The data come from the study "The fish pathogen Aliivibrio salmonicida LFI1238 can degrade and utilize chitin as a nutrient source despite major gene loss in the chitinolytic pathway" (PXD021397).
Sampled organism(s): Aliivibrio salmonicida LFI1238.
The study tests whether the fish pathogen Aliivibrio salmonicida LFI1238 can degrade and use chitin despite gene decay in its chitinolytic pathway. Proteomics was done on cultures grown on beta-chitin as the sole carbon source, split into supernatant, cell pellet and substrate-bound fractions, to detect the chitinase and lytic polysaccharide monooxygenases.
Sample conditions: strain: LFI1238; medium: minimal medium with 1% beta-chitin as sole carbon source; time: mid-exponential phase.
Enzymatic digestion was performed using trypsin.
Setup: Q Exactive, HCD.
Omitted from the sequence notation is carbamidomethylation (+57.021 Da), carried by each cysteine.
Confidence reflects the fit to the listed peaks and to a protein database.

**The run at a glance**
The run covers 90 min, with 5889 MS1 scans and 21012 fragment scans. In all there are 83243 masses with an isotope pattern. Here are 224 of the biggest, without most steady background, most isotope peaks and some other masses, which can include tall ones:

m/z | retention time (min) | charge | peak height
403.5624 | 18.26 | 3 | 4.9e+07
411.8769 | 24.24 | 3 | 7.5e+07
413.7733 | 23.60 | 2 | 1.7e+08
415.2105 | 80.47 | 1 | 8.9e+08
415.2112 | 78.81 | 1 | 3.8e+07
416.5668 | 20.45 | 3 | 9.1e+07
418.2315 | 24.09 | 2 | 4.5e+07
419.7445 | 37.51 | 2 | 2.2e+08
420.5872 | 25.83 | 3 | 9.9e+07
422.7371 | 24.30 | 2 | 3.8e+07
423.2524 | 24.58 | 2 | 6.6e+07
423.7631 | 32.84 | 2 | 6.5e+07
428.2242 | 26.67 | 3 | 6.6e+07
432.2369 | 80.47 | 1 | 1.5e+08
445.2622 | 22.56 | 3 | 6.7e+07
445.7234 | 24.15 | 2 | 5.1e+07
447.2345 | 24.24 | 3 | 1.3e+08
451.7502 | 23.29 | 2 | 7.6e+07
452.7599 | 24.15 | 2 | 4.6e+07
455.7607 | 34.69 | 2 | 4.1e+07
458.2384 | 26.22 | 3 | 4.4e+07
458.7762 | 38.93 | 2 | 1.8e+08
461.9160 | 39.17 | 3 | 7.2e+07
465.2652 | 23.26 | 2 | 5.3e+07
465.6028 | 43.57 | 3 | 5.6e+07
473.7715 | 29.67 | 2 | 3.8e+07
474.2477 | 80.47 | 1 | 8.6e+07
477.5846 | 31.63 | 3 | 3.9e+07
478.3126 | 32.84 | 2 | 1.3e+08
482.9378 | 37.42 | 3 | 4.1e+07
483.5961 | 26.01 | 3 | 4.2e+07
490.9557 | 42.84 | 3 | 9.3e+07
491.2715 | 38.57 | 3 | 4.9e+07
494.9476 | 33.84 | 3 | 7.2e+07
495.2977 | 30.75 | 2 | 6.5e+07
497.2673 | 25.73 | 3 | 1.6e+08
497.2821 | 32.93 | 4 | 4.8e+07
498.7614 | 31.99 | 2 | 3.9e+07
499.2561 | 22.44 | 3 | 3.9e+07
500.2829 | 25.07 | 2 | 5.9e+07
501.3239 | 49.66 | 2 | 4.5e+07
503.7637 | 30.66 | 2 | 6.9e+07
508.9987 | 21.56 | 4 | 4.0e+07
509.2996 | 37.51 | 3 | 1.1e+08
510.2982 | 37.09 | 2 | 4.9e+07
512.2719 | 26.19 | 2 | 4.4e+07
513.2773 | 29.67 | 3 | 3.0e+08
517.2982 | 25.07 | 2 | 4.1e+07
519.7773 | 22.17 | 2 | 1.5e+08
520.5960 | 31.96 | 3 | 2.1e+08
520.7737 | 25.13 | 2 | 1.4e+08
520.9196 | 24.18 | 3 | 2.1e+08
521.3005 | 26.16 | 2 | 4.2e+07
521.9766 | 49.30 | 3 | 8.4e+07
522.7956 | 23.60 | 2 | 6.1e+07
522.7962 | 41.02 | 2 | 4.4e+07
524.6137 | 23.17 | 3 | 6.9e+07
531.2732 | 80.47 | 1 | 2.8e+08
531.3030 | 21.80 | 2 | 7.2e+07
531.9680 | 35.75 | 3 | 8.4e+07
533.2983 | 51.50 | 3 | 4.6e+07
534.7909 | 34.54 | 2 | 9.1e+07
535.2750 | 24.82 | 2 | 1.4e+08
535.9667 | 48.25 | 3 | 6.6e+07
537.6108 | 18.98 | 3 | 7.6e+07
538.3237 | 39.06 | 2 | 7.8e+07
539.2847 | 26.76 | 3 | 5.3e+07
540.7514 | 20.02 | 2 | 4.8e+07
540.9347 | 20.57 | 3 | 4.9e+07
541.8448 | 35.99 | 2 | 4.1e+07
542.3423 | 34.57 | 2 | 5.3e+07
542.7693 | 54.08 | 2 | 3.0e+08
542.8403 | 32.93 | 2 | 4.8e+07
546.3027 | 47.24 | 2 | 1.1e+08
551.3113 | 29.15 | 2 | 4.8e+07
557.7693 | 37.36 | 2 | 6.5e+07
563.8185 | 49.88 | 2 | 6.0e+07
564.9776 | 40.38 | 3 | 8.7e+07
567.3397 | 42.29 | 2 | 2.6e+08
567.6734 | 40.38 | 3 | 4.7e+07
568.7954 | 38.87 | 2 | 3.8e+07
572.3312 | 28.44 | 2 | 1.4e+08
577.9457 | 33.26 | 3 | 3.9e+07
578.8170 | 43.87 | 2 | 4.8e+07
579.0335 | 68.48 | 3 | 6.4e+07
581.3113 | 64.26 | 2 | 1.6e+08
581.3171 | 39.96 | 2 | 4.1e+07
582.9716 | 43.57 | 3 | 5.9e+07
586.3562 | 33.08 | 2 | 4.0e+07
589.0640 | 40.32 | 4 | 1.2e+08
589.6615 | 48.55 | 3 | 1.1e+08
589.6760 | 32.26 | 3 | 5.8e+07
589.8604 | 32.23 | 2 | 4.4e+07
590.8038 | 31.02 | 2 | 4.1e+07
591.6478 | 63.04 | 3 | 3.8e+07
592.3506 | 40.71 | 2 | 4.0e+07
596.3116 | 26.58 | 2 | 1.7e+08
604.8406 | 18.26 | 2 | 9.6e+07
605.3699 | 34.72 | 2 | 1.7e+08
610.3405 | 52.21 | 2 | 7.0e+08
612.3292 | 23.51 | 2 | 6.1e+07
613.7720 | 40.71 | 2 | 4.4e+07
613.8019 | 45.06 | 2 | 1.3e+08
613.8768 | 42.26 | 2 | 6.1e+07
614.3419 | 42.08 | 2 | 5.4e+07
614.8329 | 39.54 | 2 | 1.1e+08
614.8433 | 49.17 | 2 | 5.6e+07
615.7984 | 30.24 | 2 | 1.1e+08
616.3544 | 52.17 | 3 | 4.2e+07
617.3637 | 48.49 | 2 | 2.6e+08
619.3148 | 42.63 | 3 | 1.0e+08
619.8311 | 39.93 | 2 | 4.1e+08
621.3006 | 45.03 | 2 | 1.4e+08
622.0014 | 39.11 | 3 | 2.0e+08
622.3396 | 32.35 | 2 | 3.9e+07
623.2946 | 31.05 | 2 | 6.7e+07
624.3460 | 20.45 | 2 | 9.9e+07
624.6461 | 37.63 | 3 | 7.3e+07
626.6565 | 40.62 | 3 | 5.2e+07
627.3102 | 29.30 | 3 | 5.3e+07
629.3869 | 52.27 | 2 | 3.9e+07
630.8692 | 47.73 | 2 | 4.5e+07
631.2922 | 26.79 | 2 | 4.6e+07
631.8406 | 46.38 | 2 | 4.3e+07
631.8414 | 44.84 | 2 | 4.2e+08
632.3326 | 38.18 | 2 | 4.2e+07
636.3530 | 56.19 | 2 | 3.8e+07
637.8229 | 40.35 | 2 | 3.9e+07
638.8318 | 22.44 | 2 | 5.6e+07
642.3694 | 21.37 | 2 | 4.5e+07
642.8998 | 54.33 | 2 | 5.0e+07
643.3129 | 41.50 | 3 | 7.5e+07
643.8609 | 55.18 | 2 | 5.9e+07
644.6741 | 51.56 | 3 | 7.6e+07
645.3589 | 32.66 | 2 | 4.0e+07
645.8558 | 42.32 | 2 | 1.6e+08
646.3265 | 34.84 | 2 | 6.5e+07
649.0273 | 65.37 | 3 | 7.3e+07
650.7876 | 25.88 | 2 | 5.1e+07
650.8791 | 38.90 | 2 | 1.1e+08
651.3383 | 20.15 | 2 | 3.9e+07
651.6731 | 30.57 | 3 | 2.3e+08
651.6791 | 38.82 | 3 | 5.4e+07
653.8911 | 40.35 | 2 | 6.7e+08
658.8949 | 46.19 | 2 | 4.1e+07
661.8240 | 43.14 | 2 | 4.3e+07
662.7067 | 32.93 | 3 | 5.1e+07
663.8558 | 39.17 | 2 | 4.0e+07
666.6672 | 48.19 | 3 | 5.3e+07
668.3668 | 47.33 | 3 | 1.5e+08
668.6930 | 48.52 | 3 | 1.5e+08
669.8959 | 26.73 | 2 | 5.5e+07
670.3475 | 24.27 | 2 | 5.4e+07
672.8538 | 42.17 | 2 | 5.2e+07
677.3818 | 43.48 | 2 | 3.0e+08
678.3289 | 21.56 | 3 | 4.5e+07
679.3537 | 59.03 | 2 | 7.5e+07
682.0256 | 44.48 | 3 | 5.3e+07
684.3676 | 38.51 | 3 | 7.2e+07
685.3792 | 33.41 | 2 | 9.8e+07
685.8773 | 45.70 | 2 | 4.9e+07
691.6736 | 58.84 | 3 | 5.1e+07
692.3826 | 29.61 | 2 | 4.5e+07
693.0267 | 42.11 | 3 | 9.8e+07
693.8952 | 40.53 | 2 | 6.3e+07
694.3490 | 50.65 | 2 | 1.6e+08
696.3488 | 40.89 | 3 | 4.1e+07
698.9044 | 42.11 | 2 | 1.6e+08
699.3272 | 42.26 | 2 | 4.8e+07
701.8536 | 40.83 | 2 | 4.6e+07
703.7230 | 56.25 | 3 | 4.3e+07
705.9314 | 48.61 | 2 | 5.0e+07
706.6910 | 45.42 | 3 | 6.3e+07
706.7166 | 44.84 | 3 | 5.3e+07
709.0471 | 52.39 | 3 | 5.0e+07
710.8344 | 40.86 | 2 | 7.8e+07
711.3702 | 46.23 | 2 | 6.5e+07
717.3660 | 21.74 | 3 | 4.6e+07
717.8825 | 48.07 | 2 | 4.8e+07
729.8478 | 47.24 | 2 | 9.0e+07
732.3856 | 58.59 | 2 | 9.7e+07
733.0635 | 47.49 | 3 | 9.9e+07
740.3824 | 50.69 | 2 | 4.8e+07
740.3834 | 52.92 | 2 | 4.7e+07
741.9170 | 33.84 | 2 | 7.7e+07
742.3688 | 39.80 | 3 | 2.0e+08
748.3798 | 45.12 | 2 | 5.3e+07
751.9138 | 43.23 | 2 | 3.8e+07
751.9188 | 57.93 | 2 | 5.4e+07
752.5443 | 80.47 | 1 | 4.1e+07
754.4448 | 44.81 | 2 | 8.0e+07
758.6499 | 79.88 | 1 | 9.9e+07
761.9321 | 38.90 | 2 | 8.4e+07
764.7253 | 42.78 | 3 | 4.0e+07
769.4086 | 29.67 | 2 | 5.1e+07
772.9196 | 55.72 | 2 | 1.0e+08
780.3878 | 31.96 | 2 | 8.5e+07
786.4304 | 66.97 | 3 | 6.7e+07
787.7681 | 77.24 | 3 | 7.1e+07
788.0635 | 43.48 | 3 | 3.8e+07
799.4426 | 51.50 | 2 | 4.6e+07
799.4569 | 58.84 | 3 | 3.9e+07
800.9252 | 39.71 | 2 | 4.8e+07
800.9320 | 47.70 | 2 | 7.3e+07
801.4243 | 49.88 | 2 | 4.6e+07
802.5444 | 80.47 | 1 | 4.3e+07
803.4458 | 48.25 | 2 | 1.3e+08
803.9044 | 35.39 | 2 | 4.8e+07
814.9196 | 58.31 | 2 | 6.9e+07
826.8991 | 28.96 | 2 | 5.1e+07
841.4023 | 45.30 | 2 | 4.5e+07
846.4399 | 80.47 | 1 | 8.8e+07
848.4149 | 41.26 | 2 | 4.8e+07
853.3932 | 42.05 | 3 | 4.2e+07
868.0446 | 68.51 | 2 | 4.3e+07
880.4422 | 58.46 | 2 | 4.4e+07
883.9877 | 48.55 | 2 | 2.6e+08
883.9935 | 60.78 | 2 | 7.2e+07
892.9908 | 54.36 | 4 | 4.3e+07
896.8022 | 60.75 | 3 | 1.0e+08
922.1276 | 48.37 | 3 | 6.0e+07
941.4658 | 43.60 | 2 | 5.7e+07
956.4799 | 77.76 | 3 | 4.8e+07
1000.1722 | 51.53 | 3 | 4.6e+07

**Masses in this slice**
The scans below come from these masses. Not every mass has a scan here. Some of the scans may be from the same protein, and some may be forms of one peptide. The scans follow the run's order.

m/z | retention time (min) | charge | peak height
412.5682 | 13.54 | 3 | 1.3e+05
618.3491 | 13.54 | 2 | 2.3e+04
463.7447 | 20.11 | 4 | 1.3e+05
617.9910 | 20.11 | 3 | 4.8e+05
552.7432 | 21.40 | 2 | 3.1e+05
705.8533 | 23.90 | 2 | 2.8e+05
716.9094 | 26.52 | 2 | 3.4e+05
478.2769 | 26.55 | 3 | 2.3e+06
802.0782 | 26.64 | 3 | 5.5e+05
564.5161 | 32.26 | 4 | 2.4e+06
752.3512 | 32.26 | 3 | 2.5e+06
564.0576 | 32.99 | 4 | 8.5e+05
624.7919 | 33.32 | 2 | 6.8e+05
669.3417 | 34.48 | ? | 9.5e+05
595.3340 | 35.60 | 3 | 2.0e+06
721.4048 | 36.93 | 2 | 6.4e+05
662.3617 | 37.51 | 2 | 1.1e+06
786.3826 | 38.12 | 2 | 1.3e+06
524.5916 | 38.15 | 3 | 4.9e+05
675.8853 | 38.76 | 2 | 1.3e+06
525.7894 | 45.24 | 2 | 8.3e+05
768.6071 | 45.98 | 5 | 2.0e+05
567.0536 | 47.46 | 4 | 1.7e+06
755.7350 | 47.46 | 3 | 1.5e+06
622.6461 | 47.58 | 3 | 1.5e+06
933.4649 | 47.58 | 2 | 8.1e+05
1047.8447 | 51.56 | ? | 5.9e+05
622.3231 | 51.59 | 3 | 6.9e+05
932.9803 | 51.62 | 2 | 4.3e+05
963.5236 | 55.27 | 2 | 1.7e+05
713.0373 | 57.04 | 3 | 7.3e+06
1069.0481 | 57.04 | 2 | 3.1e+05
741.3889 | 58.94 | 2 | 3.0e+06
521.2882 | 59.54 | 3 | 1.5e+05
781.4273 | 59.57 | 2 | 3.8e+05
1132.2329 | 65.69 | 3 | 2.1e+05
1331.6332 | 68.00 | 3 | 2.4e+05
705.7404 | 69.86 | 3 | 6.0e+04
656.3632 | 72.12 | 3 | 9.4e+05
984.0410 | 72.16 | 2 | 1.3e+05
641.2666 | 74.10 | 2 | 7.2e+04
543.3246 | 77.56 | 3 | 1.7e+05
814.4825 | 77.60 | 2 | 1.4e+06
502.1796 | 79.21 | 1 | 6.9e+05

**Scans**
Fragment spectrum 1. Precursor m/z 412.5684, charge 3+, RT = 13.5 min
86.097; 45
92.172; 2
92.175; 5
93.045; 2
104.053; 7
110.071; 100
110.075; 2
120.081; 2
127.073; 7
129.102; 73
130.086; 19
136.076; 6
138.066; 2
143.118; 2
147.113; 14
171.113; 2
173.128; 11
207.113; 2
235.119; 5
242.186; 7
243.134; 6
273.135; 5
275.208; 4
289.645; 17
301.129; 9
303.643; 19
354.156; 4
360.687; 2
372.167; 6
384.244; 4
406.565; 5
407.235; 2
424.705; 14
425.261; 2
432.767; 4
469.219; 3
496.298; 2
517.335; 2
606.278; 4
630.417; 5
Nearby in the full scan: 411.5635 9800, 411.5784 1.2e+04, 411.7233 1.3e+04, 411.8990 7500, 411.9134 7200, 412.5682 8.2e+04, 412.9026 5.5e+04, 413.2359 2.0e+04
Potential peptides:
* HYAPHLELKK (confident, 99%)
Source protein: Plasmid partition protein A (VSAL_p840_40, B6ET11)
Fragment annotation:
  110.07 imm. H
  129.10 y1-H2O
  86.10 imm. L/I
  130.09 y1-NH3
  303.64 b5++
  147.11 y1
  424.71 b7++
  301.13 b2
  242.19 int. LK
  243.13 int. LE
  372.17 b3
  136.08 imm. Y
  630.42 y5
  235.12 int. PH
  273.14 a2
  406.57 precursor-H2O+++
  354.16 b3-H2O
  384.24 y6++
  606.28 b5
  275.21 y2
  432.77 y7++
  469.22 b4
  517.34 y4

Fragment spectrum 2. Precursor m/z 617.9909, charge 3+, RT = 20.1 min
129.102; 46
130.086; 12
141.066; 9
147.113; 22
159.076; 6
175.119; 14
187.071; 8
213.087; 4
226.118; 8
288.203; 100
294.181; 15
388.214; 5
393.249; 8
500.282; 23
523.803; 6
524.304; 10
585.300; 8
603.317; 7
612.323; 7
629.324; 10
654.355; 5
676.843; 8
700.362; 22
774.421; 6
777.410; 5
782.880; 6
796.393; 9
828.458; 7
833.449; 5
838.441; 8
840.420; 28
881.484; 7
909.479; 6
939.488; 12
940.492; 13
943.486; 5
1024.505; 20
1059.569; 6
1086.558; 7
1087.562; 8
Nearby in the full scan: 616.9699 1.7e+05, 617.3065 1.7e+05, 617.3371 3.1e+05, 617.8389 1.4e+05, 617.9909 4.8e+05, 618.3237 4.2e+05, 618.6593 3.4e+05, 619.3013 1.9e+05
Potential peptides:
* ADLERPNIDKAEPDLR (confident, 99%)
Source protein: Ribosomal RNA large subunit methyltransferase K/L (rlmL, B6ELD3)
Fragment annotation:
  288.20 y2
  500.28 y4
  700.36 y6
  1024.51 b9
  175.12 y1
  629.32 y5
  796.39 b7
  187.07 b2
  676.84 b12++
  585.30 b5
  881.48 a8
  603.32 b11-H2O++
  828.46 y7
  612.32 b11++
  782.88 b14++
  159.08 a2
  909.48 b8
  833.45 y14++
  943.49 y8
  213.09 int. PD

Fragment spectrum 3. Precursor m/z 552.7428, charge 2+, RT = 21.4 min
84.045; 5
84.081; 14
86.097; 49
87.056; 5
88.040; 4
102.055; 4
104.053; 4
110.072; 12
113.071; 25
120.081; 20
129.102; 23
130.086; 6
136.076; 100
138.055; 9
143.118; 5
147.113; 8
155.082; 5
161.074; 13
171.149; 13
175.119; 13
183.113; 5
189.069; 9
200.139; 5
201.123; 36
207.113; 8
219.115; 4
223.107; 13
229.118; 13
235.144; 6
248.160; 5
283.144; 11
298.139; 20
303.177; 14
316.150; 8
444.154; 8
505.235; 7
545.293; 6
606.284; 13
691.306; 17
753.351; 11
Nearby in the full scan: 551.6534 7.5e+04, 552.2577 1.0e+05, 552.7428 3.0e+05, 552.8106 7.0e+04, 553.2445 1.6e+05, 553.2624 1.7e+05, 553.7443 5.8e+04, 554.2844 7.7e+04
Potential peptides:
* GMYFTSDGAR (confident, 99%)
Source protein: Acetyl-coenzyme A synthetase (acs, B6EN99)
Fragment annotation:
  136.08 imm. Y
  120.08 imm. F
  303.18 y3
  606.28 y6
  161.07 a2
  175.12 y1
  753.35 y7
  189.07 b2
  505.24 y5
  104.05 imm. M
  88.04 imm. D

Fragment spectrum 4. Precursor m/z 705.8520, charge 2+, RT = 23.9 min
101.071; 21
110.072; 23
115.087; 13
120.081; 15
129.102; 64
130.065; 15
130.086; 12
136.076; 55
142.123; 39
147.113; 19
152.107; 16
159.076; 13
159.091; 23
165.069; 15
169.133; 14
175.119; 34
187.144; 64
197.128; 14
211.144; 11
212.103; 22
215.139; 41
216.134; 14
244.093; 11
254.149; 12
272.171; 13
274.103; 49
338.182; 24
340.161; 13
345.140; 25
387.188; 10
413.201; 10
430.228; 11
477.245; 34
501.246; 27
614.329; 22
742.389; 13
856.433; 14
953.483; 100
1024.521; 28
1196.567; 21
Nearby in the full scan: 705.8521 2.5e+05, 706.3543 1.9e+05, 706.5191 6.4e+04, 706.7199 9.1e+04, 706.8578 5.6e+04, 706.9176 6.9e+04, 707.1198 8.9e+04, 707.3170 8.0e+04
Potential peptides:
* LTGDAPNQLYYR (confident, 99%)
Source protein: Plasmid partition protein A (VSAL_p840_40, B6ET11)
Fragment annotation:
  953.48 y7
  187.14 a2
  136.08 imm. Y
  274.10 int. TGD
  215.14 b2
  477.25 y7++
  175.12 y1
  1024.52 y8
  501.25 y3
  345.14 int. TGDA
  338.18 y2
  614.33 y4
  212.10 int. PN
  101.07 imm. Q
  1196.57 y10
  197.13 b2-H2O
  856.43 y6
  340.16 int. PNQ
  159.08 int. TG
  742.39 y5
  254.15 b3-H2O
  244.09 int. GDA
  387.19 b4

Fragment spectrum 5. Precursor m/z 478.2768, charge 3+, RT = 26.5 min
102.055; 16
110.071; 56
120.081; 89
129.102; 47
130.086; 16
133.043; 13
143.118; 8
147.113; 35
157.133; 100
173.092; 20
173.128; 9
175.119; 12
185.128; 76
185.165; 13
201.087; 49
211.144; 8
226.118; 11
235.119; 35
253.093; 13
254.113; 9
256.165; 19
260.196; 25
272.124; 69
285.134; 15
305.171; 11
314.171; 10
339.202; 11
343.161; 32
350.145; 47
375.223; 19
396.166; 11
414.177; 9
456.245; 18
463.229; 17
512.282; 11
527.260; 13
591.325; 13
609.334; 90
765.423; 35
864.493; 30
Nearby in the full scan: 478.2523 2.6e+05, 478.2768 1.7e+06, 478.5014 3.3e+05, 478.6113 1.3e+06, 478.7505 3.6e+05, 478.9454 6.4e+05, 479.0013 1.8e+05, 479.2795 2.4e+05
Potential peptides:
* IAEAAIVGVPHDIK (confident, 99%)
Source protein: Acetyl-coenzyme A synthetase (acs, B6EN99)
Fragment annotation:
  157.13 a2
  609.33 y5
  185.13 b2
  272.12 int. AEA
  110.07 imm. H
  201.09 int. AE
  350.15 int. PHD
  129.10 y1-H2O
  235.12 int. PH
  765.42 y7
  147.11 y1
  343.16 int. AEAA
  864.49 y8
  260.20 y2
  173.09 int. AE-CO
  256.17 int. AAI
  375.22 y3
  456.25 b5
  463.23 int. PHDI
  102.06 imm. E
  130.09 y1-NH3
  253.09 int. HD
  591.33 y5-H2O
  305.17 y5++
  512.28 y4
  314.17 b3
  254.11 int. AEA-H2O

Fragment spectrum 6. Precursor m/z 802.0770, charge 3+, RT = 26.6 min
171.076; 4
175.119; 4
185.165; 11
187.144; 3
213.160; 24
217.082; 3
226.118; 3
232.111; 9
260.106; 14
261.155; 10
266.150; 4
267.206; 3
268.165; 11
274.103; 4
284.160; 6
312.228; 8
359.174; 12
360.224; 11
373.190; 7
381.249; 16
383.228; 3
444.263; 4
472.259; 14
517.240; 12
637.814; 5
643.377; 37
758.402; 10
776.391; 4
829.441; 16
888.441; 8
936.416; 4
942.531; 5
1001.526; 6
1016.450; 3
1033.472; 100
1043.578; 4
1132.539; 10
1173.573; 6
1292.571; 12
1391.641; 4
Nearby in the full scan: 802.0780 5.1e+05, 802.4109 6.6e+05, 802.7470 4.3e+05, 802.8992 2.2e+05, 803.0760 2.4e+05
Potential peptides:
* KIATGDTSNLGDTSTLADPSVVNK (fairly confident, 90%)
Source protein: Acetyl-coenzyme A synthetase (acs, B6EN99)
Fragment annotation:
  643.38 y6
  829.44 y8
  360.22 y3
  758.40 y7
  261.16 y2
  888.44 b9
  1173.57 b12
  1001.53 b10
  284.16 int. PSV
  942.53 y9
  637.81 b13++
  266.15 int. PSV-H2O
  274.10 int. TGD
  1043.58 y10
  383.23 int. PSVV
Looks chimeric with: VLVCVPCGSTQVER [z=2] - y1 175.12, b2 213.16, b3 312.23, b4 472.26, y7 776.39, y8 936.42, y9 1033.47, y10 1132.54, y11 1292.57, y12 1391.64

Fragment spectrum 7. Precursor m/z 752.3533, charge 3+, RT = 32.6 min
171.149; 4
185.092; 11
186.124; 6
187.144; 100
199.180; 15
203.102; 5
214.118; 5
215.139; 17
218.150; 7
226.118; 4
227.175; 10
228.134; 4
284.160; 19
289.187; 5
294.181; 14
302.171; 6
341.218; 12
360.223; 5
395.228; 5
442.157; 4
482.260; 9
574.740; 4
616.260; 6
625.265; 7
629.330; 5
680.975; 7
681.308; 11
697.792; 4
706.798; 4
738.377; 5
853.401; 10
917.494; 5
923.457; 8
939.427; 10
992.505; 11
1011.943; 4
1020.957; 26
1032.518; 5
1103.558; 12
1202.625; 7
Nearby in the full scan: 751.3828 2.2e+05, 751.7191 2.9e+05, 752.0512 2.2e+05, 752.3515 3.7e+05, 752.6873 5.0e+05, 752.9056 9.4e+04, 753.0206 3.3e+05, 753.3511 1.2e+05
Potential peptides:
* TIYGDHDRFEQTYFSTFK (fairly confident, 90%)
Source protein: Acetyl-coenzyme A synthetase (acs, B6EN99)
Fragment annotation:
  187.14 a2
  1020.96 y16++
  215.14 b2
  294.18 y2
  681.31 y16+++ iso1
  853.40 y13++
  939.43 y15++
  482.26 y4
  680.98 y16+++
  395.23 y3
  629.33 y5
  1011.94 y16-H2O++
Looks chimeric with: IINVGSVVGTM[Oxidation]GNAGQTNYAAAK [z=3] - y2 218.15, b2 227.18, y3 289.19, b3 341.22, y4 360.22, y7 738.38, y9 923.46

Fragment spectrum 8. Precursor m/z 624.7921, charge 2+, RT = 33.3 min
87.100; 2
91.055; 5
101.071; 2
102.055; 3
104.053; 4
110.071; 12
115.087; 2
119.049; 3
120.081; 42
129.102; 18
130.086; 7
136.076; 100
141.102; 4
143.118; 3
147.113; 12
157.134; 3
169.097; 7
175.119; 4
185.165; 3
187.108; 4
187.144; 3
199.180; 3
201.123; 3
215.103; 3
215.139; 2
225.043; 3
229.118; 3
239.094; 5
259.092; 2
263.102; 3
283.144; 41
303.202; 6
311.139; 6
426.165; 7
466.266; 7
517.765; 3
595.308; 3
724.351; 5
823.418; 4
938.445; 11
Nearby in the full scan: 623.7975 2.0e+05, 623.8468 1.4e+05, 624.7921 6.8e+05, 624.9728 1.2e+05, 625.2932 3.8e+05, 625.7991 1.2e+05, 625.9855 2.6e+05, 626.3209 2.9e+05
Potential peptides:
* YFDVEEYGVK (confident, 99%)
Source protein: Ribosomal RNA large subunit methyltransferase K/L (rlmL, B6ELD3)
Fragment annotation:
  136.08 imm. Y
  120.08 imm. F
  283.14 a2
  129.10 y1-H2O
  147.11 y1
  938.45 y8
  130.09 y1-NH3
  466.27 y4
  426.17 b3
  303.20 y3
  311.14 b2
  724.35 y6
  187.11 int. DV-CO
  823.42 y7
  102.06 imm. E
  201.12 int. VE-CO
  595.31 y5
  263.10 int. FD
  229.12 int. VE
  215.10 int. DV
  259.09 int. EE

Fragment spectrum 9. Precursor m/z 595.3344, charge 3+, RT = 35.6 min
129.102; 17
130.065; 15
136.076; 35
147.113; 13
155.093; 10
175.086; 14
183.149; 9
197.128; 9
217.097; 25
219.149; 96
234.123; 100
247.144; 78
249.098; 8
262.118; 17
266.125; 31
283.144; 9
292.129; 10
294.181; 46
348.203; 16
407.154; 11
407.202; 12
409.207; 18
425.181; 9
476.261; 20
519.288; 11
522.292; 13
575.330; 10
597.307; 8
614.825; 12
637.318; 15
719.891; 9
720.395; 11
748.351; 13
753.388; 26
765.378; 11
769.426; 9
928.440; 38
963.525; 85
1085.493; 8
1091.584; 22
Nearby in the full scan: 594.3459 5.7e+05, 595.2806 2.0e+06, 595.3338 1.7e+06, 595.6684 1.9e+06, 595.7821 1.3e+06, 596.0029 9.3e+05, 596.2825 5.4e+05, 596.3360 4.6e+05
Potential peptides:
* VFVPIHQPISFTTAAR (fairly confident, 90%)
Source protein: Penicillin-binding protein 4 (dacB, B6END1)
Fragment annotation:
  219.15 a2
  963.53 y9
  247.14 b2
  753.39 y7
  1091.58 y10
  476.26 int. PIHQ
  348.20 int. PIH
  614.83 y11++
  720.40 y13++ iso1
  519.29 y5
  769.43 y14++
  719.89 y13++
Looks chimeric with: NFYQDIDFK [z=2] - y1 147.11, b2 262.12, y2 294.18, y3 409.21, b3 425.18, y4 522.29, y5 637.32, y6 765.38, y7 928.44

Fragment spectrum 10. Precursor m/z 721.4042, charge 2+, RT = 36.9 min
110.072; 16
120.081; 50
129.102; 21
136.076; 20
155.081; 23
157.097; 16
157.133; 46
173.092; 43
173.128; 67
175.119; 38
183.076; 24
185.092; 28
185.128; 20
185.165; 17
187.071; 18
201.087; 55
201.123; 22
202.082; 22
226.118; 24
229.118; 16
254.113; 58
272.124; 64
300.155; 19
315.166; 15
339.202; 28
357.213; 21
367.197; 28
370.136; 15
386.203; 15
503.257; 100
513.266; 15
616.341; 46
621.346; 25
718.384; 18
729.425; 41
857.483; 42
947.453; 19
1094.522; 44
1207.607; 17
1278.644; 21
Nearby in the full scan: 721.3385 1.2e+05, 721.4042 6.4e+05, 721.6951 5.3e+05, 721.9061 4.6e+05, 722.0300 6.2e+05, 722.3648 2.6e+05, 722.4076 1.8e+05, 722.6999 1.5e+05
Potential peptides:
* SIPSSIQLLPSGSR (fairly confident, 90%)
Source protein: Penicillin-binding protein 4 (dacB, B6END1)
Fragment annotation:
  503.26 y5
  173.13 a2
  272.12 int. PSS
  254.11 int. PSS-H2O
  616.34 y6
  857.48 y8
  729.43 y7
  175.12 y1
  367.20 b4-H2O
  621.35 y12++
  201.12 b2
  513.27 int. PSSIQ

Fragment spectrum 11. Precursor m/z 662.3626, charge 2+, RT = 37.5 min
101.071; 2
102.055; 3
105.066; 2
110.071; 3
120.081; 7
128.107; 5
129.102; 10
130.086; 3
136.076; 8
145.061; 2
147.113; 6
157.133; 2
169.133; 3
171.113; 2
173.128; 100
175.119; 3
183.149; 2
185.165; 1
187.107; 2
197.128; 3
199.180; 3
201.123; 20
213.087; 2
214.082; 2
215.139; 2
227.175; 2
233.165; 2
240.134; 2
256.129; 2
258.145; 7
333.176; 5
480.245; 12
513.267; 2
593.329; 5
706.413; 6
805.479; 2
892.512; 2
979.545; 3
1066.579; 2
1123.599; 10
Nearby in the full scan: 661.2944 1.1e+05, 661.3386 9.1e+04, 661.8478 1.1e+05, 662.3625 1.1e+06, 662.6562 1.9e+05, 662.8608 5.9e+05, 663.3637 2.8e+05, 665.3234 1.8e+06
Potential peptides:
* SIGSSSVLIFGEK (confident, 99%)
Source protein: Type II/III secretion system protein (VSAL_II0369, B6EQZ3)
Fragment annotation:
  173.13 a2
  201.12 b2
  480.25 y4
  129.10 y1-H2O
  1123.60 y11
  120.08 imm. F
  258.15 b3
  147.11 y1
  706.41 y6
  333.18 y3
  593.33 y5
  130.09 y1-NH3
  102.06 imm. E
  199.18 int. LI-CO
  979.55 y9
  892.51 y8
  145.06 int. GS
  227.18 int. LI
  171.11 int. IG
  805.48 y7
  240.13 b3-H2O
  187.11 int. SV
  1066.58 y10

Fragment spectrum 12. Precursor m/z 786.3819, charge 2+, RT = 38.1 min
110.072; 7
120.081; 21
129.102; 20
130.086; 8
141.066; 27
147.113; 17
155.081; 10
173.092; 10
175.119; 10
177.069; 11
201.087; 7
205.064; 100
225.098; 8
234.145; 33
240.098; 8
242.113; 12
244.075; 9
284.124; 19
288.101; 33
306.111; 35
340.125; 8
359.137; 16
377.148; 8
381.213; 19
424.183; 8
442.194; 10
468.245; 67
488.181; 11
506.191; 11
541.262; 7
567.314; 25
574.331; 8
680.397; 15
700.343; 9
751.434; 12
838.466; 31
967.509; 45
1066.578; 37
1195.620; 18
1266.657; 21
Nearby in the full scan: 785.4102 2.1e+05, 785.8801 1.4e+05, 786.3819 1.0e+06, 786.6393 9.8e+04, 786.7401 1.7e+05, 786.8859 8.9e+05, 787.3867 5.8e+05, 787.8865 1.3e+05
Potential peptides:
* M[Oxidation]GTAEVESALVSFSK (confident, 99%)
Source protein: Acetyl-coenzyme A synthetase (acs, B6EN99)
Fragment annotation:
  205.06 b2
  468.25 y4
  967.51 y9
  1066.58 y10
  306.11 b3
  288.10 b3-H2O
  234.15 y2
  838.47 y8
  141.07 b2-CH4SO
  567.31 y5
  120.08 imm. F
  1266.66 y12
  129.10 y1-H2O
  381.21 y3
  1195.62 y11
  147.11 y1
  359.14 b4-H2O
  680.40 y6
  242.11 b3-CH4SO
  751.43 y7
  177.07 a2
  488.18 b5-H2O
  506.19 b5
  173.09 int. TA
  442.19 b5-CH4SO
  155.08 int. TA-H2O
  377.15 b4
  130.09 y1-NH3
  201.09 int. AE
  541.26 b6-CH4SO

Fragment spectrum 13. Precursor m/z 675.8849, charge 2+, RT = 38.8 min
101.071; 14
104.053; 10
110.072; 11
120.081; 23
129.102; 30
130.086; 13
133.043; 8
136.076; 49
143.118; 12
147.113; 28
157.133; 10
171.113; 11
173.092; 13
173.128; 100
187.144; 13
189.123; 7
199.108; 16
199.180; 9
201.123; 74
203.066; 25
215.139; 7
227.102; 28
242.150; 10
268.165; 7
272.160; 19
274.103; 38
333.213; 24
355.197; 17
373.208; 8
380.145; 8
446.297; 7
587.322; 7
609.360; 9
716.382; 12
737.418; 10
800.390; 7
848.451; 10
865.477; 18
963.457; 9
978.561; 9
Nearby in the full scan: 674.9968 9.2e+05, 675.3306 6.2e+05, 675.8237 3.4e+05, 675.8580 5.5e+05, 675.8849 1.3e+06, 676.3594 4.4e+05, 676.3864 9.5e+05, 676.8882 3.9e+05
Potential peptides:
* SLATIQQYISVK (confident, 99%)
Source protein: Type II/III secretion system protein (VSAL_II0369, B6EQZ3)
Fragment annotation:
  173.13 a2
  201.12 b2
  136.08 imm. Y
  129.10 y1-H2O
  147.11 y1
  333.21 y3
  272.16 b3
  865.48 y7
  355.20 b4-H2O
  101.07 imm. Q
  173.09 int. AT
  130.09 y1-NH3
  187.14 int. TI-CO
  737.42 y6
  242.15 int. IQ
  848.45 y7-NH3
  609.36 y5
  978.56 y8
  373.21 b4
  446.30 y4
  215.14 int. TI

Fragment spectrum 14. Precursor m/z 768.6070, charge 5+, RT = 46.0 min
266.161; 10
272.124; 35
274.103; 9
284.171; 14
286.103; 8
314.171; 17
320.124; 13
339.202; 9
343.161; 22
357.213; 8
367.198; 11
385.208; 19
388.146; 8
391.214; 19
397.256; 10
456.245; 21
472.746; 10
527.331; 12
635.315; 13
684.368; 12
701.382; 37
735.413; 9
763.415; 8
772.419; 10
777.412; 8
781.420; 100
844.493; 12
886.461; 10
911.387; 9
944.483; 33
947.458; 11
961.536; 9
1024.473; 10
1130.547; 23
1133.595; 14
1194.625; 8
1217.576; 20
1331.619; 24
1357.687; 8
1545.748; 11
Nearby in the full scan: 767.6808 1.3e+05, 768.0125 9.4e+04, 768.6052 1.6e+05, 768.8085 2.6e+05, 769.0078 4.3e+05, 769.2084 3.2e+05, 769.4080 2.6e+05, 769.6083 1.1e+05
Potential peptides:
* IAEAAIVGVPHDIKGQAIYAYITLNSGEYPSAELHK (fairly confident, 90%)
Source protein: Acetyl-coenzyme A synthetase (acs, B6EN99)
Fragment annotation:
  781.42 y7
  272.12 int. AEA
  944.48 y8
  1331.62 y12
  1130.55 y10
  343.16 int. AEAA
  456.25 b5
  1217.58 y11
  391.21 y7++
  385.21 b4
  314.17 b3
  284.17 y2
  635.32 int. PSAELH
  684.37 y6
  367.20 b4-H2O
  1545.75 y14
  397.26 y3
  266.16 y2-H2O
  472.75 y8++
  274.10 int. SGE
  763.42 y7-H2O
  357.21 a4
  388.15 int. NSGE

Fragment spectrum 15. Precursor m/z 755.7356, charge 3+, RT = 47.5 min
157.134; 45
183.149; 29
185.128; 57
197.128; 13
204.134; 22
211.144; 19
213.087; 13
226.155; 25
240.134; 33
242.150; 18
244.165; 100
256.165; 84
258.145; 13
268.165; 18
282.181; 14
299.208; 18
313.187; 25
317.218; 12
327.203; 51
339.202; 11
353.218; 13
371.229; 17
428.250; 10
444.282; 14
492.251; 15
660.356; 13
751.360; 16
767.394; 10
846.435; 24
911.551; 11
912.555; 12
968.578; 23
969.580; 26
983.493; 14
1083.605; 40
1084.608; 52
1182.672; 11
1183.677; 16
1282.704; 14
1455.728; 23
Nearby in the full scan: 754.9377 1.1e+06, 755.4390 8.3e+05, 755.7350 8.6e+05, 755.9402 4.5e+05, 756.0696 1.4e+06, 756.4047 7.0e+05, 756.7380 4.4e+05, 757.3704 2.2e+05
Potential peptides:
* KEIGPIATPDFLHWTDSLPK (fairly confident, 90%)
Source protein: Acetyl-coenzyme A synthetase (acs, B6EN99)
Fragment annotation:
  244.17 y2
  240.13 b2-H2O
  226.16 y2-H2O
  846.44 y7
  1455.73 y12
  268.17 int. IGP
  371.23 b3
  492.25 y8++
  444.28 y4
  983.49 y8
  1282.70 b12
  282.18 int. PIA
  258.15 b2
  660.36 y6
  353.22 b3-H2O
  339.20 int. GPIA
  428.25 b4

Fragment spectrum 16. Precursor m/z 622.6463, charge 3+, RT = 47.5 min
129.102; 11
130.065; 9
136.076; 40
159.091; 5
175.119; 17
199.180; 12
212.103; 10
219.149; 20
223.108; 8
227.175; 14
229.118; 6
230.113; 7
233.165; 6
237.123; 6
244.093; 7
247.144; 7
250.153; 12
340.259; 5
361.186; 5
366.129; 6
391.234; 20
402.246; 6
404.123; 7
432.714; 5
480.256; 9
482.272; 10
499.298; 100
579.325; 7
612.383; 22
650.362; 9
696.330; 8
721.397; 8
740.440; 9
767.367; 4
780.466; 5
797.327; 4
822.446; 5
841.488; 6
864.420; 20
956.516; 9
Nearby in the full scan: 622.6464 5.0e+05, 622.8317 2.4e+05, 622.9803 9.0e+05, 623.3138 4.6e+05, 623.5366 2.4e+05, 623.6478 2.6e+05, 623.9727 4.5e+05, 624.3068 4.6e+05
Potential peptides:
* FVNECFLDTQIPNLR (confident, 99%)
Source protein: Plasmid partition protein A (VSAL_p840_40, B6ET11)
Fragment annotation:
  499.30 y4
  612.38 y5
  219.15 a2
  175.12 y1
  250.15 y4++
  212.10 int. PN
  482.27 y4-NH3
  956.52 y8
  740.44 y6
  244.09 int. NE
  247.14 b2
  230.11 int. TQ
  404.12 int. NEC
  229.12 int. LD
  841.49 y7
  402.25 y3
  361.19 b3
  797.33 b6
Looks chimeric with: LLILGSGPAGYTAAVYAAR [z=3] - b2 227.18, b3 340.26, y4 480.26, y5 579.33, y6 650.36, y7 721.40, y8 822.45

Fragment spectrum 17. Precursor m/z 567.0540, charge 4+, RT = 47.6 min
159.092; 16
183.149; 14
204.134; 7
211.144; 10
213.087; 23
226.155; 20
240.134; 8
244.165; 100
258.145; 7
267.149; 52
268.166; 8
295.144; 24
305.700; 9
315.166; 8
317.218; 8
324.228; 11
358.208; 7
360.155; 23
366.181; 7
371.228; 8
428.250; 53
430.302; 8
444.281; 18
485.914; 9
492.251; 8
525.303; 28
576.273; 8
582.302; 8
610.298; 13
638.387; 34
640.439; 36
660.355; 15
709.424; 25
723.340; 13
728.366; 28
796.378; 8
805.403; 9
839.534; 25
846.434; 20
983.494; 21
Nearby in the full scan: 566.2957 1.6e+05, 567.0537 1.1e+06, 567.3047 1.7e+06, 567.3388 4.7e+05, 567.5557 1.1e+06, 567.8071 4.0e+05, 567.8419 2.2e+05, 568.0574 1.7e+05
Same neutral mass as scan 15, in a different charge state and at about the same time. The peaks in common include scan 15's b3, b4, y2, y4, y6, y7, y8 and y8++.
Potential peptides:
* KEIGPIATPDFLHWTDSLPK (confident, 99%)
Source protein: Acetyl-coenzyme A synthetase (acs, B6EN99)
Fragment annotation:
  244.17 y2
  428.25 b4
  638.39 b6
  728.37 y12++
  525.30 b5
  709.42 b7
  213.09 int. PD
  360.16 int. PDF
  983.49 y8
  226.16 y2-H2O
  846.43 y7
  444.28 y4
  159.09 imm. W
  660.36 y6
  183.15 int. PI-CO
  610.30 int. PDFLH
  211.14 int. PI
  485.91 y12+++
  805.40 y14-H2O++
  796.38 int. PDFLHW
  240.13 b2-H2O
  492.25 y8++
  268.17 int. IGP
  371.23 b3
  258.15 b2
Looks chimeric with: FFAQPILLGK [z=2] - y2 204.13, b2 295.14, y3 317.22, b3 366.18, y4 430.30, y6 640.44, y8 839.53

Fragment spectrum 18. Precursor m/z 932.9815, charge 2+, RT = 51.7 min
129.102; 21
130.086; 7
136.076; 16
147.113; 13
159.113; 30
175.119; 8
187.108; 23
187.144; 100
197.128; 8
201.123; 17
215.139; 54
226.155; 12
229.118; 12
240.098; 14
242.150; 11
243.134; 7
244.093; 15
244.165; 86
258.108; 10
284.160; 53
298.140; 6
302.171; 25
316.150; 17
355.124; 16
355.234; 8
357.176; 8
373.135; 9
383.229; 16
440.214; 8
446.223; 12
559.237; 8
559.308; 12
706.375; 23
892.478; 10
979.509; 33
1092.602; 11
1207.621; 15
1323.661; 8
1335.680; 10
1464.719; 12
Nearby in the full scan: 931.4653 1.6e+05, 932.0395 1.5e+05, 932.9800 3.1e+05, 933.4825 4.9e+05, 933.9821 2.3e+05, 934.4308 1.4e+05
Potential peptides:
* TISVEQDISSVFLSDPK (confident, 99%)
Source protein: Type II/III secretion system protein (VSAL_II0369, B6EQZ3)
Fragment annotation:
  187.14 a2
  244.17 y2
  215.14 b2
  284.16 b3-H2O
  979.51 y9
  159.11 int. SV-CO
  302.17 b3
  187.11 int. SV
  706.38 y6
  129.10 y1-H2O
  201.12 int. IS
  316.15 int. SVE
  355.12 int. EQD-H2O
  383.23 b4-H2O
  1207.62 y11
  244.09 int. QD
  240.10 int. EQ-H2O
  147.11 y1
  226.16 y2-H2O
  229.12 int. VE
  559.31 y5
  446.22 y4
  1464.72 y13
  1092.60 y10
  1335.68 y12
  892.48 y8
  258.11 int. EQ
  373.14 int. EQD
  197.13 b2-H2O
  357.18 int. VEQ
  130.09 y1-NH3
  298.14 int. SVE-H2O

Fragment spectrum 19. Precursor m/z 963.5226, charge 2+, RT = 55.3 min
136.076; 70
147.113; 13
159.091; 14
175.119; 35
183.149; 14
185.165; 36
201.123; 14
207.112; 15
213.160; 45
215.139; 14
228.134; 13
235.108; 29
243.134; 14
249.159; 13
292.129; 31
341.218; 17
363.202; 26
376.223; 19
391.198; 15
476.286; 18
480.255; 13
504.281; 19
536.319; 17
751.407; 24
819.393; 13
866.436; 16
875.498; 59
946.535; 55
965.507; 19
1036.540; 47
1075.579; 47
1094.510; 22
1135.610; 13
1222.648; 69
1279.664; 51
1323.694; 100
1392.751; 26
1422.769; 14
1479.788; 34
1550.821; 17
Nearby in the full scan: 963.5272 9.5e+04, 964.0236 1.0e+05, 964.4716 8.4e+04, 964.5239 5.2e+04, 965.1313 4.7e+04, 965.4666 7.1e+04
Potential peptides:
* LVYAGVTFEAPIEVVYR (confident, 99%)
Source protein: Ribosomal RNA large subunit methyltransferase K/L (rlmL, B6ELD3)
Fragment annotation:
  1323.69 y11
  136.08 imm. Y
  1222.65 y10
  875.50 y7
  946.54 y8
  1075.58 y9
  213.16 b2
  185.17 a2
  175.12 y1
  1479.79 y13
  292.13 int. YAG
  235.11 int. YA
  376.22 b3
  504.28 b5
  476.29 a5
  536.32 y4
  1550.82 y14
  207.11 int. YA-CO
  391.20 int. VYAG
  215.14 int. IE-CO
  243.13 int. IE
  1422.77 y12
  201.12 int. VT
  228.13 int. AGV

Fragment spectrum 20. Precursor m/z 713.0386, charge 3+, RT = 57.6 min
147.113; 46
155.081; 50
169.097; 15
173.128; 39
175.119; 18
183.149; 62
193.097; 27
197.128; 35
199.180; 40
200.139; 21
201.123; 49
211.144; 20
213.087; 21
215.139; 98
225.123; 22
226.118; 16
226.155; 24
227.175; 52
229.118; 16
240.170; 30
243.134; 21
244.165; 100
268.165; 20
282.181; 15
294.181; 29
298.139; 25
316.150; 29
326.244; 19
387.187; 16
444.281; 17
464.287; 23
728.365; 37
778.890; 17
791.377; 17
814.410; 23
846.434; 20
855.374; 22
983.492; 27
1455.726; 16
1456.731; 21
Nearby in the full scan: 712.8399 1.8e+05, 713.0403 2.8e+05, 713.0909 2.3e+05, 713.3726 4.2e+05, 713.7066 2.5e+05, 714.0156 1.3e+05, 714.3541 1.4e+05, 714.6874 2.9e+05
Compared with scan 15, the neutral mass is about 128.09 Da lighter. Shared peaks include scan 15's y2, y4, y7, y8 and y12. Moved by the same mass: that scan's b3 to 243.13 (b2 here).
Potential peptides:
* EIGPIATPDFLHWTDSLPK (confident, 99%)
Source protein: Acetyl-coenzyme A synthetase (acs, B6EN99)
Fragment annotation:
  244.17 y2
  215.14 a2
  147.11 y1
  728.37 y12++
  316.15 int. DSL
  983.49 y8
  298.14 int. DSL-H2O
  226.16 y2-H2O
  814.41 y14++
  225.12 b2-H2O
  1456.73 y12 iso1
  243.13 b2
  268.17 int. IGP
  846.43 y7
  778.89 y13++
  444.28 y4
  1455.73 y12
  282.18 int. PIA

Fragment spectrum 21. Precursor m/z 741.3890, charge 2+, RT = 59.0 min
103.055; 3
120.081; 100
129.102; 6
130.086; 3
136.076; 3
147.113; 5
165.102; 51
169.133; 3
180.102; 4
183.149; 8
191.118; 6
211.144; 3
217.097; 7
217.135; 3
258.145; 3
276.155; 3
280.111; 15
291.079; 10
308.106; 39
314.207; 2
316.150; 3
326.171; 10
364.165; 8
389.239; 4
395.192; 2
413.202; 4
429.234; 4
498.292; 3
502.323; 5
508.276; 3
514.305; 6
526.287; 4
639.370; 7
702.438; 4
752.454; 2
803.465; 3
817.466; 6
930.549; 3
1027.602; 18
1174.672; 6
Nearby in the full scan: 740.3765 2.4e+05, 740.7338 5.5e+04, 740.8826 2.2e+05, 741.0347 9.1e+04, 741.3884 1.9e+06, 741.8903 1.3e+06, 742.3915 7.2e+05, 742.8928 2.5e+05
Potential peptides:
* FCFPIDSLLLEK (confident, 99%)
Source protein: Plasmid partition protein A (VSAL_p840_40, B6ET11)
Fragment annotation:
  120.08 imm. F
  308.11 b2
  1027.60 y9
  280.11 a2
  326.17 int. PID
  183.15 int. PI-CO
  639.37 int. PIDSLL
  129.10 y1-H2O
  1174.67 y10
  817.47 y7
  514.31 y9++
  502.32 y4
  147.11 y1
  526.29 int. PIDSL
  413.20 int. PIDS
  702.44 y6
  389.24 y3
  429.23 int. IDSL
  258.15 y2-H2O
  930.55 y8
  211.14 int. PI
  130.09 y1-NH3
  316.15 int. IDS
  276.16 y2
  314.21 int. SLL

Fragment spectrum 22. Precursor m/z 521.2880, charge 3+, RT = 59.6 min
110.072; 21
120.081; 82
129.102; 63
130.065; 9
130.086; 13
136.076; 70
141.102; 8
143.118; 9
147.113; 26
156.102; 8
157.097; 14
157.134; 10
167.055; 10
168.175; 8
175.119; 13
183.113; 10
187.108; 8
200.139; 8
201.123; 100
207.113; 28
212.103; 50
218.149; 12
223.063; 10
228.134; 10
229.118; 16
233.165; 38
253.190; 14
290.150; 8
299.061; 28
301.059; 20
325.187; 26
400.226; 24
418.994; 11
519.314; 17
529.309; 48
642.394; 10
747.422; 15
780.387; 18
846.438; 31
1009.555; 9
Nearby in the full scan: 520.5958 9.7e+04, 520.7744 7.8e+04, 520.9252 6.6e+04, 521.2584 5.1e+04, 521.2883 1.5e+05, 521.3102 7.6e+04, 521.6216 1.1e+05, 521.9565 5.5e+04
Potential peptides:
* DIPNLYVDLSTIAK (fairly confident, 90%)
Source protein: FAD:protein FMN transferase (VSAL_I0955, B6EIC9)
Fragment annotation:
  201.12 a2
  136.08 imm. Y
  129.10 y1-H2O
  147.11 y1
  325.19 int. IPN
  519.31 y5
  229.12 b2
  747.42 y7
  130.09 y1-NH3
  218.15 y2
  1009.56 y9
  200.14 y2-H2O

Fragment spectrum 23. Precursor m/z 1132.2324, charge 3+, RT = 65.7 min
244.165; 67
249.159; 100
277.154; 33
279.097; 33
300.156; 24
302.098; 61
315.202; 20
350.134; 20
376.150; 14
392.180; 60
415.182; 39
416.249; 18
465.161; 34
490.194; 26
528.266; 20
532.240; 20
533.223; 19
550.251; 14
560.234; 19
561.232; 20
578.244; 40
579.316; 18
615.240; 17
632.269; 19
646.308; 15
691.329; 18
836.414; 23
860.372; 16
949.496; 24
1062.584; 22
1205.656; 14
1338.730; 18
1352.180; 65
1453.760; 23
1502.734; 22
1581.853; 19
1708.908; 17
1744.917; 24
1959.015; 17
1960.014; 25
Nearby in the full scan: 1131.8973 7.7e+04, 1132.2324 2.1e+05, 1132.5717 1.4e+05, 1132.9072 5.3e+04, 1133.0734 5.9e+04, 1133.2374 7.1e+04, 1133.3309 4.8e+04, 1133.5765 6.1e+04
Potential peptides:
* LYDADLPDYNAAIDVYKDYIIIQEYTAPK as its M+1 isotope (confident, 99%)
Source protein: Ribosomal RNA large subunit methyltransferase K/L (rlmL, B6ELD3)
Fragment annotation:
  249.16 a2
  244.17 y2
  1352.18 y23++
  302.10 int. DAD
  392.18 b3
  578.24 b5
  415.18 int. DADL
  465.16 int. YDAD
  277.15 b2
  279.10 int. YD
  490.19 int. PDYN
  1960.01 y16 iso1
  300.16 int. ADL
  1744.92 y14
  949.50 y8
  836.41 y7
  1453.76 y12
  1062.58 y9
  350.13 int. YDA
  315.20 y3
  561.23 int. PDYNA
  632.27 int. PDYNAA
  560.23 b5-H2O
  1581.85 y13
  416.25 y4
  1338.73 y11
  691.33 b6
  579.32 y5
  1959.02 y16
  550.25 a5
  376.15 int. PDY

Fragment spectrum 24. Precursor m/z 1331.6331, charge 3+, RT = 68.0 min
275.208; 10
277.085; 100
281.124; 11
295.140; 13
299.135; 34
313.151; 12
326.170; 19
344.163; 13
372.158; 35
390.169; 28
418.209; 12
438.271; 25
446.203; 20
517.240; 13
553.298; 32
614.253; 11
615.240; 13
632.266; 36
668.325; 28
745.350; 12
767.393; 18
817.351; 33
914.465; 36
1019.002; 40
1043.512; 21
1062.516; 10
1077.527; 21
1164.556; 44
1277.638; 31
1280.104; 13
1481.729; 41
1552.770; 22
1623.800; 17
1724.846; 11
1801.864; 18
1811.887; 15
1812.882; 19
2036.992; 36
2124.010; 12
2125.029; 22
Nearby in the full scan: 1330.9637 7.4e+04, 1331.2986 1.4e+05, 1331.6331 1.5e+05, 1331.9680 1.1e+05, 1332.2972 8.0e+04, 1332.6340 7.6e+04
Potential peptides: none found

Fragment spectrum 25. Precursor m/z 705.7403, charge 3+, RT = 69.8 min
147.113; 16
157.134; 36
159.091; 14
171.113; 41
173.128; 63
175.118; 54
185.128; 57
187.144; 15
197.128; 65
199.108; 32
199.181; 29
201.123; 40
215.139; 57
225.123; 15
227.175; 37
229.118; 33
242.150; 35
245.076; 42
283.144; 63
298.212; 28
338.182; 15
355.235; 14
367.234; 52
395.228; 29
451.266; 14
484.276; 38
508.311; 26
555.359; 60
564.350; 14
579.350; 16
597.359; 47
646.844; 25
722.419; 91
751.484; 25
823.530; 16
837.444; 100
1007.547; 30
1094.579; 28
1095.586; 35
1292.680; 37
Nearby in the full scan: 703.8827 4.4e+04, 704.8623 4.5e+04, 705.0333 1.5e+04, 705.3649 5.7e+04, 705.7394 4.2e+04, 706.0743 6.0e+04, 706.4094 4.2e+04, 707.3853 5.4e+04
Potential peptides:
* ELGLIALLPTSGIDGTLIYR (confident, 99%)
Source protein: Penicillin-binding protein 4 (dacB, B6END1)
Fragment annotation:
  837.44 y7
  722.42 y6
  185.13 int. IA
  215.14 a2
  175.12 y1
  597.36 b6
  171.11 int. LG
  201.12 int. ID-CO
  227.18 int. LI
  1292.68 y12
  157.13 int. IA-CO
  1095.59 y10 iso1
  229.12 int. ID
  199.11 int. PT
  1007.55 y9
  199.18 int. LI-CO
  395.23 b4-H2O
  298.21 int. LIA
  1094.58 y10
  508.31 b5-H2O
  646.84 y12++
  579.35 b6-H2O
  823.53 b8
  225.12 b2-H2O
  338.18 y2
  451.27 y3
  355.24 int. GLIA
  564.35 y4

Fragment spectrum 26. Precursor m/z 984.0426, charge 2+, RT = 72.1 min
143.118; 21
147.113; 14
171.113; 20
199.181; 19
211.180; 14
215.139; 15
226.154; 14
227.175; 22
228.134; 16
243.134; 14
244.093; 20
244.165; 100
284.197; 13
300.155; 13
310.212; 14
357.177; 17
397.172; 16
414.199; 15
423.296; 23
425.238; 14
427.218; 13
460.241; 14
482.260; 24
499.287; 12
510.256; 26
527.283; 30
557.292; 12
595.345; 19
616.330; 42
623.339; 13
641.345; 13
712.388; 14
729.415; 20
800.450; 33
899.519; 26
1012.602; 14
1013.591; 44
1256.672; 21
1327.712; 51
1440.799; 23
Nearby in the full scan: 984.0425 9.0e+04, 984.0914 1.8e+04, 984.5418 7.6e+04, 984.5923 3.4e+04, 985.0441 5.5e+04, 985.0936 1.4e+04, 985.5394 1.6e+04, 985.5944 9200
Potential peptides:
* GLENLLADELVALGVTDPK (confident, 99%)
Source protein: Ribosomal RNA large subunit methyltransferase K/L (rlmL, B6ELD3)
Fragment annotation:
  244.17 y2
  1327.71 y13
  616.33 y6
  800.45 y8
  527.28 b5
  510.26 b5-NH3
  899.52 y9
  1440.80 y14
  227.18 int. LL
  143.12 a2
  1256.67 y12
  171.11 b2
  729.42 y7
  244.09 int. EN
  199.18 int. LL-CO
  357.18 int. LEN
  228.13 int. NL
  397.17 b4-NH3
  414.20 b4
  215.14 int. LE-CO
  712.39 y7-NH3
  147.11 y1
  226.15 y2-H2O
  460.24 y4
  1012.60 y10
  243.13 int. LE
  300.16 b3
  284.20 int. LVA
  623.34 b6-NH3
  499.29 a5

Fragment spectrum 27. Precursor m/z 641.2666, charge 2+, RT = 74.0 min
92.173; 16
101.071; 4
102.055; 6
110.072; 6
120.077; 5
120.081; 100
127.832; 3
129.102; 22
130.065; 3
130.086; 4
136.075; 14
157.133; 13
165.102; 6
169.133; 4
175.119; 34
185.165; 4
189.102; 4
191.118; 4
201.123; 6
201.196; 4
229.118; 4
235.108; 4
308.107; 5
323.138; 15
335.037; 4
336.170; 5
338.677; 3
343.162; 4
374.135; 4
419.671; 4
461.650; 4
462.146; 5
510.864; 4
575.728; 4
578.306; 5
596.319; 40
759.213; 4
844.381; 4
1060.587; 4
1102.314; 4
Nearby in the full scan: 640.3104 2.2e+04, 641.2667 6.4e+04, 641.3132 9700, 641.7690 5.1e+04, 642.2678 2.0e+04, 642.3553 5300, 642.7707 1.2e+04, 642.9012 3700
Potential peptides: no confident match

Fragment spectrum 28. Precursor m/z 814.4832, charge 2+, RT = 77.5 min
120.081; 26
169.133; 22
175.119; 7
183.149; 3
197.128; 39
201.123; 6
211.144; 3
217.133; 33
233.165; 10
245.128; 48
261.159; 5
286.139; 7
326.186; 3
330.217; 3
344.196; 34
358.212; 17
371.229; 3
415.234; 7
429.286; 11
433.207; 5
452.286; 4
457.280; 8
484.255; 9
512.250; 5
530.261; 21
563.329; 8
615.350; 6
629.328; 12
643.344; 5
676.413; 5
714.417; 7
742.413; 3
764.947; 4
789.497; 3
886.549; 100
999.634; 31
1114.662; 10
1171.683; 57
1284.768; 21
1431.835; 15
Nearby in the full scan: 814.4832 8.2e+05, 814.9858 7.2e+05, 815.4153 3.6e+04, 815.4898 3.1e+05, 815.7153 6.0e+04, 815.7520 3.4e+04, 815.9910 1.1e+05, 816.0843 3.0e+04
Potential peptides:
* VPFIGDIPILGALFR (confident, 99%)
Source protein: Type II/III secretion system protein (VSAL_II0369, B6EQZ3)
Fragment annotation:
  886.55 y8
  1171.68 y11
  245.13 int. PF
  197.13 b2
  344.20 b3
  217.13 int. PF-CO
  999.63 y9
  120.08 imm. F
  169.13 a2
  1284.77 y12
  530.26 int. PFIGD
  358.21 int. PFI
  1431.84 y13
  629.33 b6
  429.29 a4
  1114.66 y10
  233.17 int. FI-CO
  563.33 y5
  457.28 b4
  415.23 int. PFIG
  175.12 y1
  286.14 int. IGD
  714.42 a7
  261.16 int. FI
  433.21 int. FIGD
  676.41 y6
  643.34 int. PFIGDI
  764.95 y14++
  452.29 int. PILGA
  183.15 int. IP-CO
  211.14 int. IP
  789.50 y7
  742.41 b7
  326.19 b3-H2O

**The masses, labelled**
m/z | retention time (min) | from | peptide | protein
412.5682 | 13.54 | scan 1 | HYAPHLELKK | Plasmid partition protein A (B6ET11)
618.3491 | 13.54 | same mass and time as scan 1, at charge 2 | HYAPHLELKK | Plasmid partition protein A (B6ET11)
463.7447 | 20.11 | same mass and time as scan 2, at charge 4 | ADLERPNIDKAEPDLR | rlmL
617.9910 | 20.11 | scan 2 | ADLERPNIDKAEPDLR | rlmL
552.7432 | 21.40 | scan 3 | GMYFTSDGAR | acs
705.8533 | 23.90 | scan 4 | LTGDAPNQLYYR | Plasmid partition protein A (B6ET11)
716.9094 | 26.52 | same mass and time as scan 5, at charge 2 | IAEAAIVGVPHDIK | acs
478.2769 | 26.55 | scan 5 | IAEAAIVGVPHDIK | acs
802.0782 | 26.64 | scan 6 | KIATGDTSNLGDTSTLADPSVVNK | acs
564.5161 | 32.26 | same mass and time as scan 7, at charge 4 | TIYGDHDRFEQTYFSTFK | acs
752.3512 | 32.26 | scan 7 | TIYGDHDRFEQTYFSTFK | acs
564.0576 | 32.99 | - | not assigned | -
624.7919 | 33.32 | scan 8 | YFDVEEYGVK | rlmL
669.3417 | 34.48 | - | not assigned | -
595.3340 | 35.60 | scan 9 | VFVPIHQPISFTTAAR | dacB
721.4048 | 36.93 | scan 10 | SIPSSIQLLPSGSR | dacB
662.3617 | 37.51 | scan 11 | SIGSSSVLIFGEK | Type II/III secretion system protein (B6EQZ3)
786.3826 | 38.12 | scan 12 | M[Oxidation]GTAEVESALVSFSK | acs
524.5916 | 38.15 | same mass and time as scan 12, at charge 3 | M[Oxidation]GTAEVESALVSFSK | acs
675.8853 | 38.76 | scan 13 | SLATIQQYISVK | Type II/III secretion system protein (B6EQZ3)
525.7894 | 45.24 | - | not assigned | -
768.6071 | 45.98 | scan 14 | IAEAAIVGVPHDIKGQAIYAYITLNSGEYPSAELHK | acs
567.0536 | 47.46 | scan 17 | KEIGPIATPDFLHWTDSLPK | acs
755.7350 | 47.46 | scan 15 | KEIGPIATPDFLHWTDSLPK | acs
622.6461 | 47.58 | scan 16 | FVNECFLDTQIPNLR | Plasmid partition protein A (B6ET11)
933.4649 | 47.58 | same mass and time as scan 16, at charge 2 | FVNECFLDTQIPNLR | Plasmid partition protein A (B6ET11)
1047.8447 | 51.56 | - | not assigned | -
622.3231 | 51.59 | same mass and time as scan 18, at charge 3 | TISVEQDISSVFLSDPK | Type II/III secretion system protein (B6EQZ3)
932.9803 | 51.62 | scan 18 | TISVEQDISSVFLSDPK | Type II/III secretion system protein (B6EQZ3)
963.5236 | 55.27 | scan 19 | LVYAGVTFEAPIEVVYR | rlmL
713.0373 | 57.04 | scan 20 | EIGPIATPDFLHWTDSLPK | acs
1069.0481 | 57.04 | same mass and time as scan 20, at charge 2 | EIGPIATPDFLHWTDSLPK | acs
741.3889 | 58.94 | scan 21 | FCFPIDSLLLEK | Plasmid partition protein A (B6ET11)
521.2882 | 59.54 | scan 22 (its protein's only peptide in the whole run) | DIPNLYVDLSTIAK | FAD:protein FMN transferase (B6EIC9) (rests on one peptide)
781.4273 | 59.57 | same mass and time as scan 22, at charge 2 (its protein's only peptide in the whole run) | DIPNLYVDLSTIAK | FAD:protein FMN transferase (B6EIC9) (rests on one peptide)
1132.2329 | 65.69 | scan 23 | LYDADLPDYNAAIDVYKDYIIIQEYTAPK as its M+1 isotope | rlmL
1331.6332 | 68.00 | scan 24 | not assigned | -
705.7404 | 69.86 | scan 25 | ELGLIALLPTSGIDGTLIYR | dacB
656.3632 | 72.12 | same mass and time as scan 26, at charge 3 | GLENLLADELVALGVTDPK | rlmL
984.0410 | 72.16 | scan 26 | GLENLLADELVALGVTDPK | rlmL
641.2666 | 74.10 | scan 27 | not assigned | -
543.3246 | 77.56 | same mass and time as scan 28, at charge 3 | VPFIGDIPILGALFR | Type II/III secretion system protein (B6EQZ3)
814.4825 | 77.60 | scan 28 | VPFIGDIPILGALFR | Type II/III secretion system protein (B6EQZ3)
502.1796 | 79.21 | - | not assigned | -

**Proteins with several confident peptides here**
- Scans 1, 4, 16 and 21: 4 peptides of Plasmid partition protein A (VSAL_p840_40, B6ET11). These scans cover residues 29-40, 72-83, 181-195 and 223-232 of its 398 residues.
- Scans 2, 8, 19, 23 and 26: 5 peptides of Ribosomal RNA large subunit methyltransferase K/L (rlmL, B6ELD3). These scans cover residues 11-46, 123-138, 421-449 and 501-510 of its 705 residues.
- Scans 3, 5, 6, 7, 12, 14, 15, 17 and 20: 8 peptides of Acetyl-coenzyme A synthetase (acs, B6EN99). These scans cover residues 476-503, 527-577, 585-604 and 617-640 of its 649 residues.
- Scans 9, 10 and 25: 3 peptides of Penicillin-binding protein 4 (dacB, B6END1). These scans cover residues 21-34, 177-192 and 371-390 of its 469 residues.
- Scans 11, 13, 18 and 28: 4 peptides of Type II/III secretion system protein (VSAL_II0369, B6EQZ3). These scans cover residues 39-55, 73-85, 99-110 and 363-377 of its 445 residues.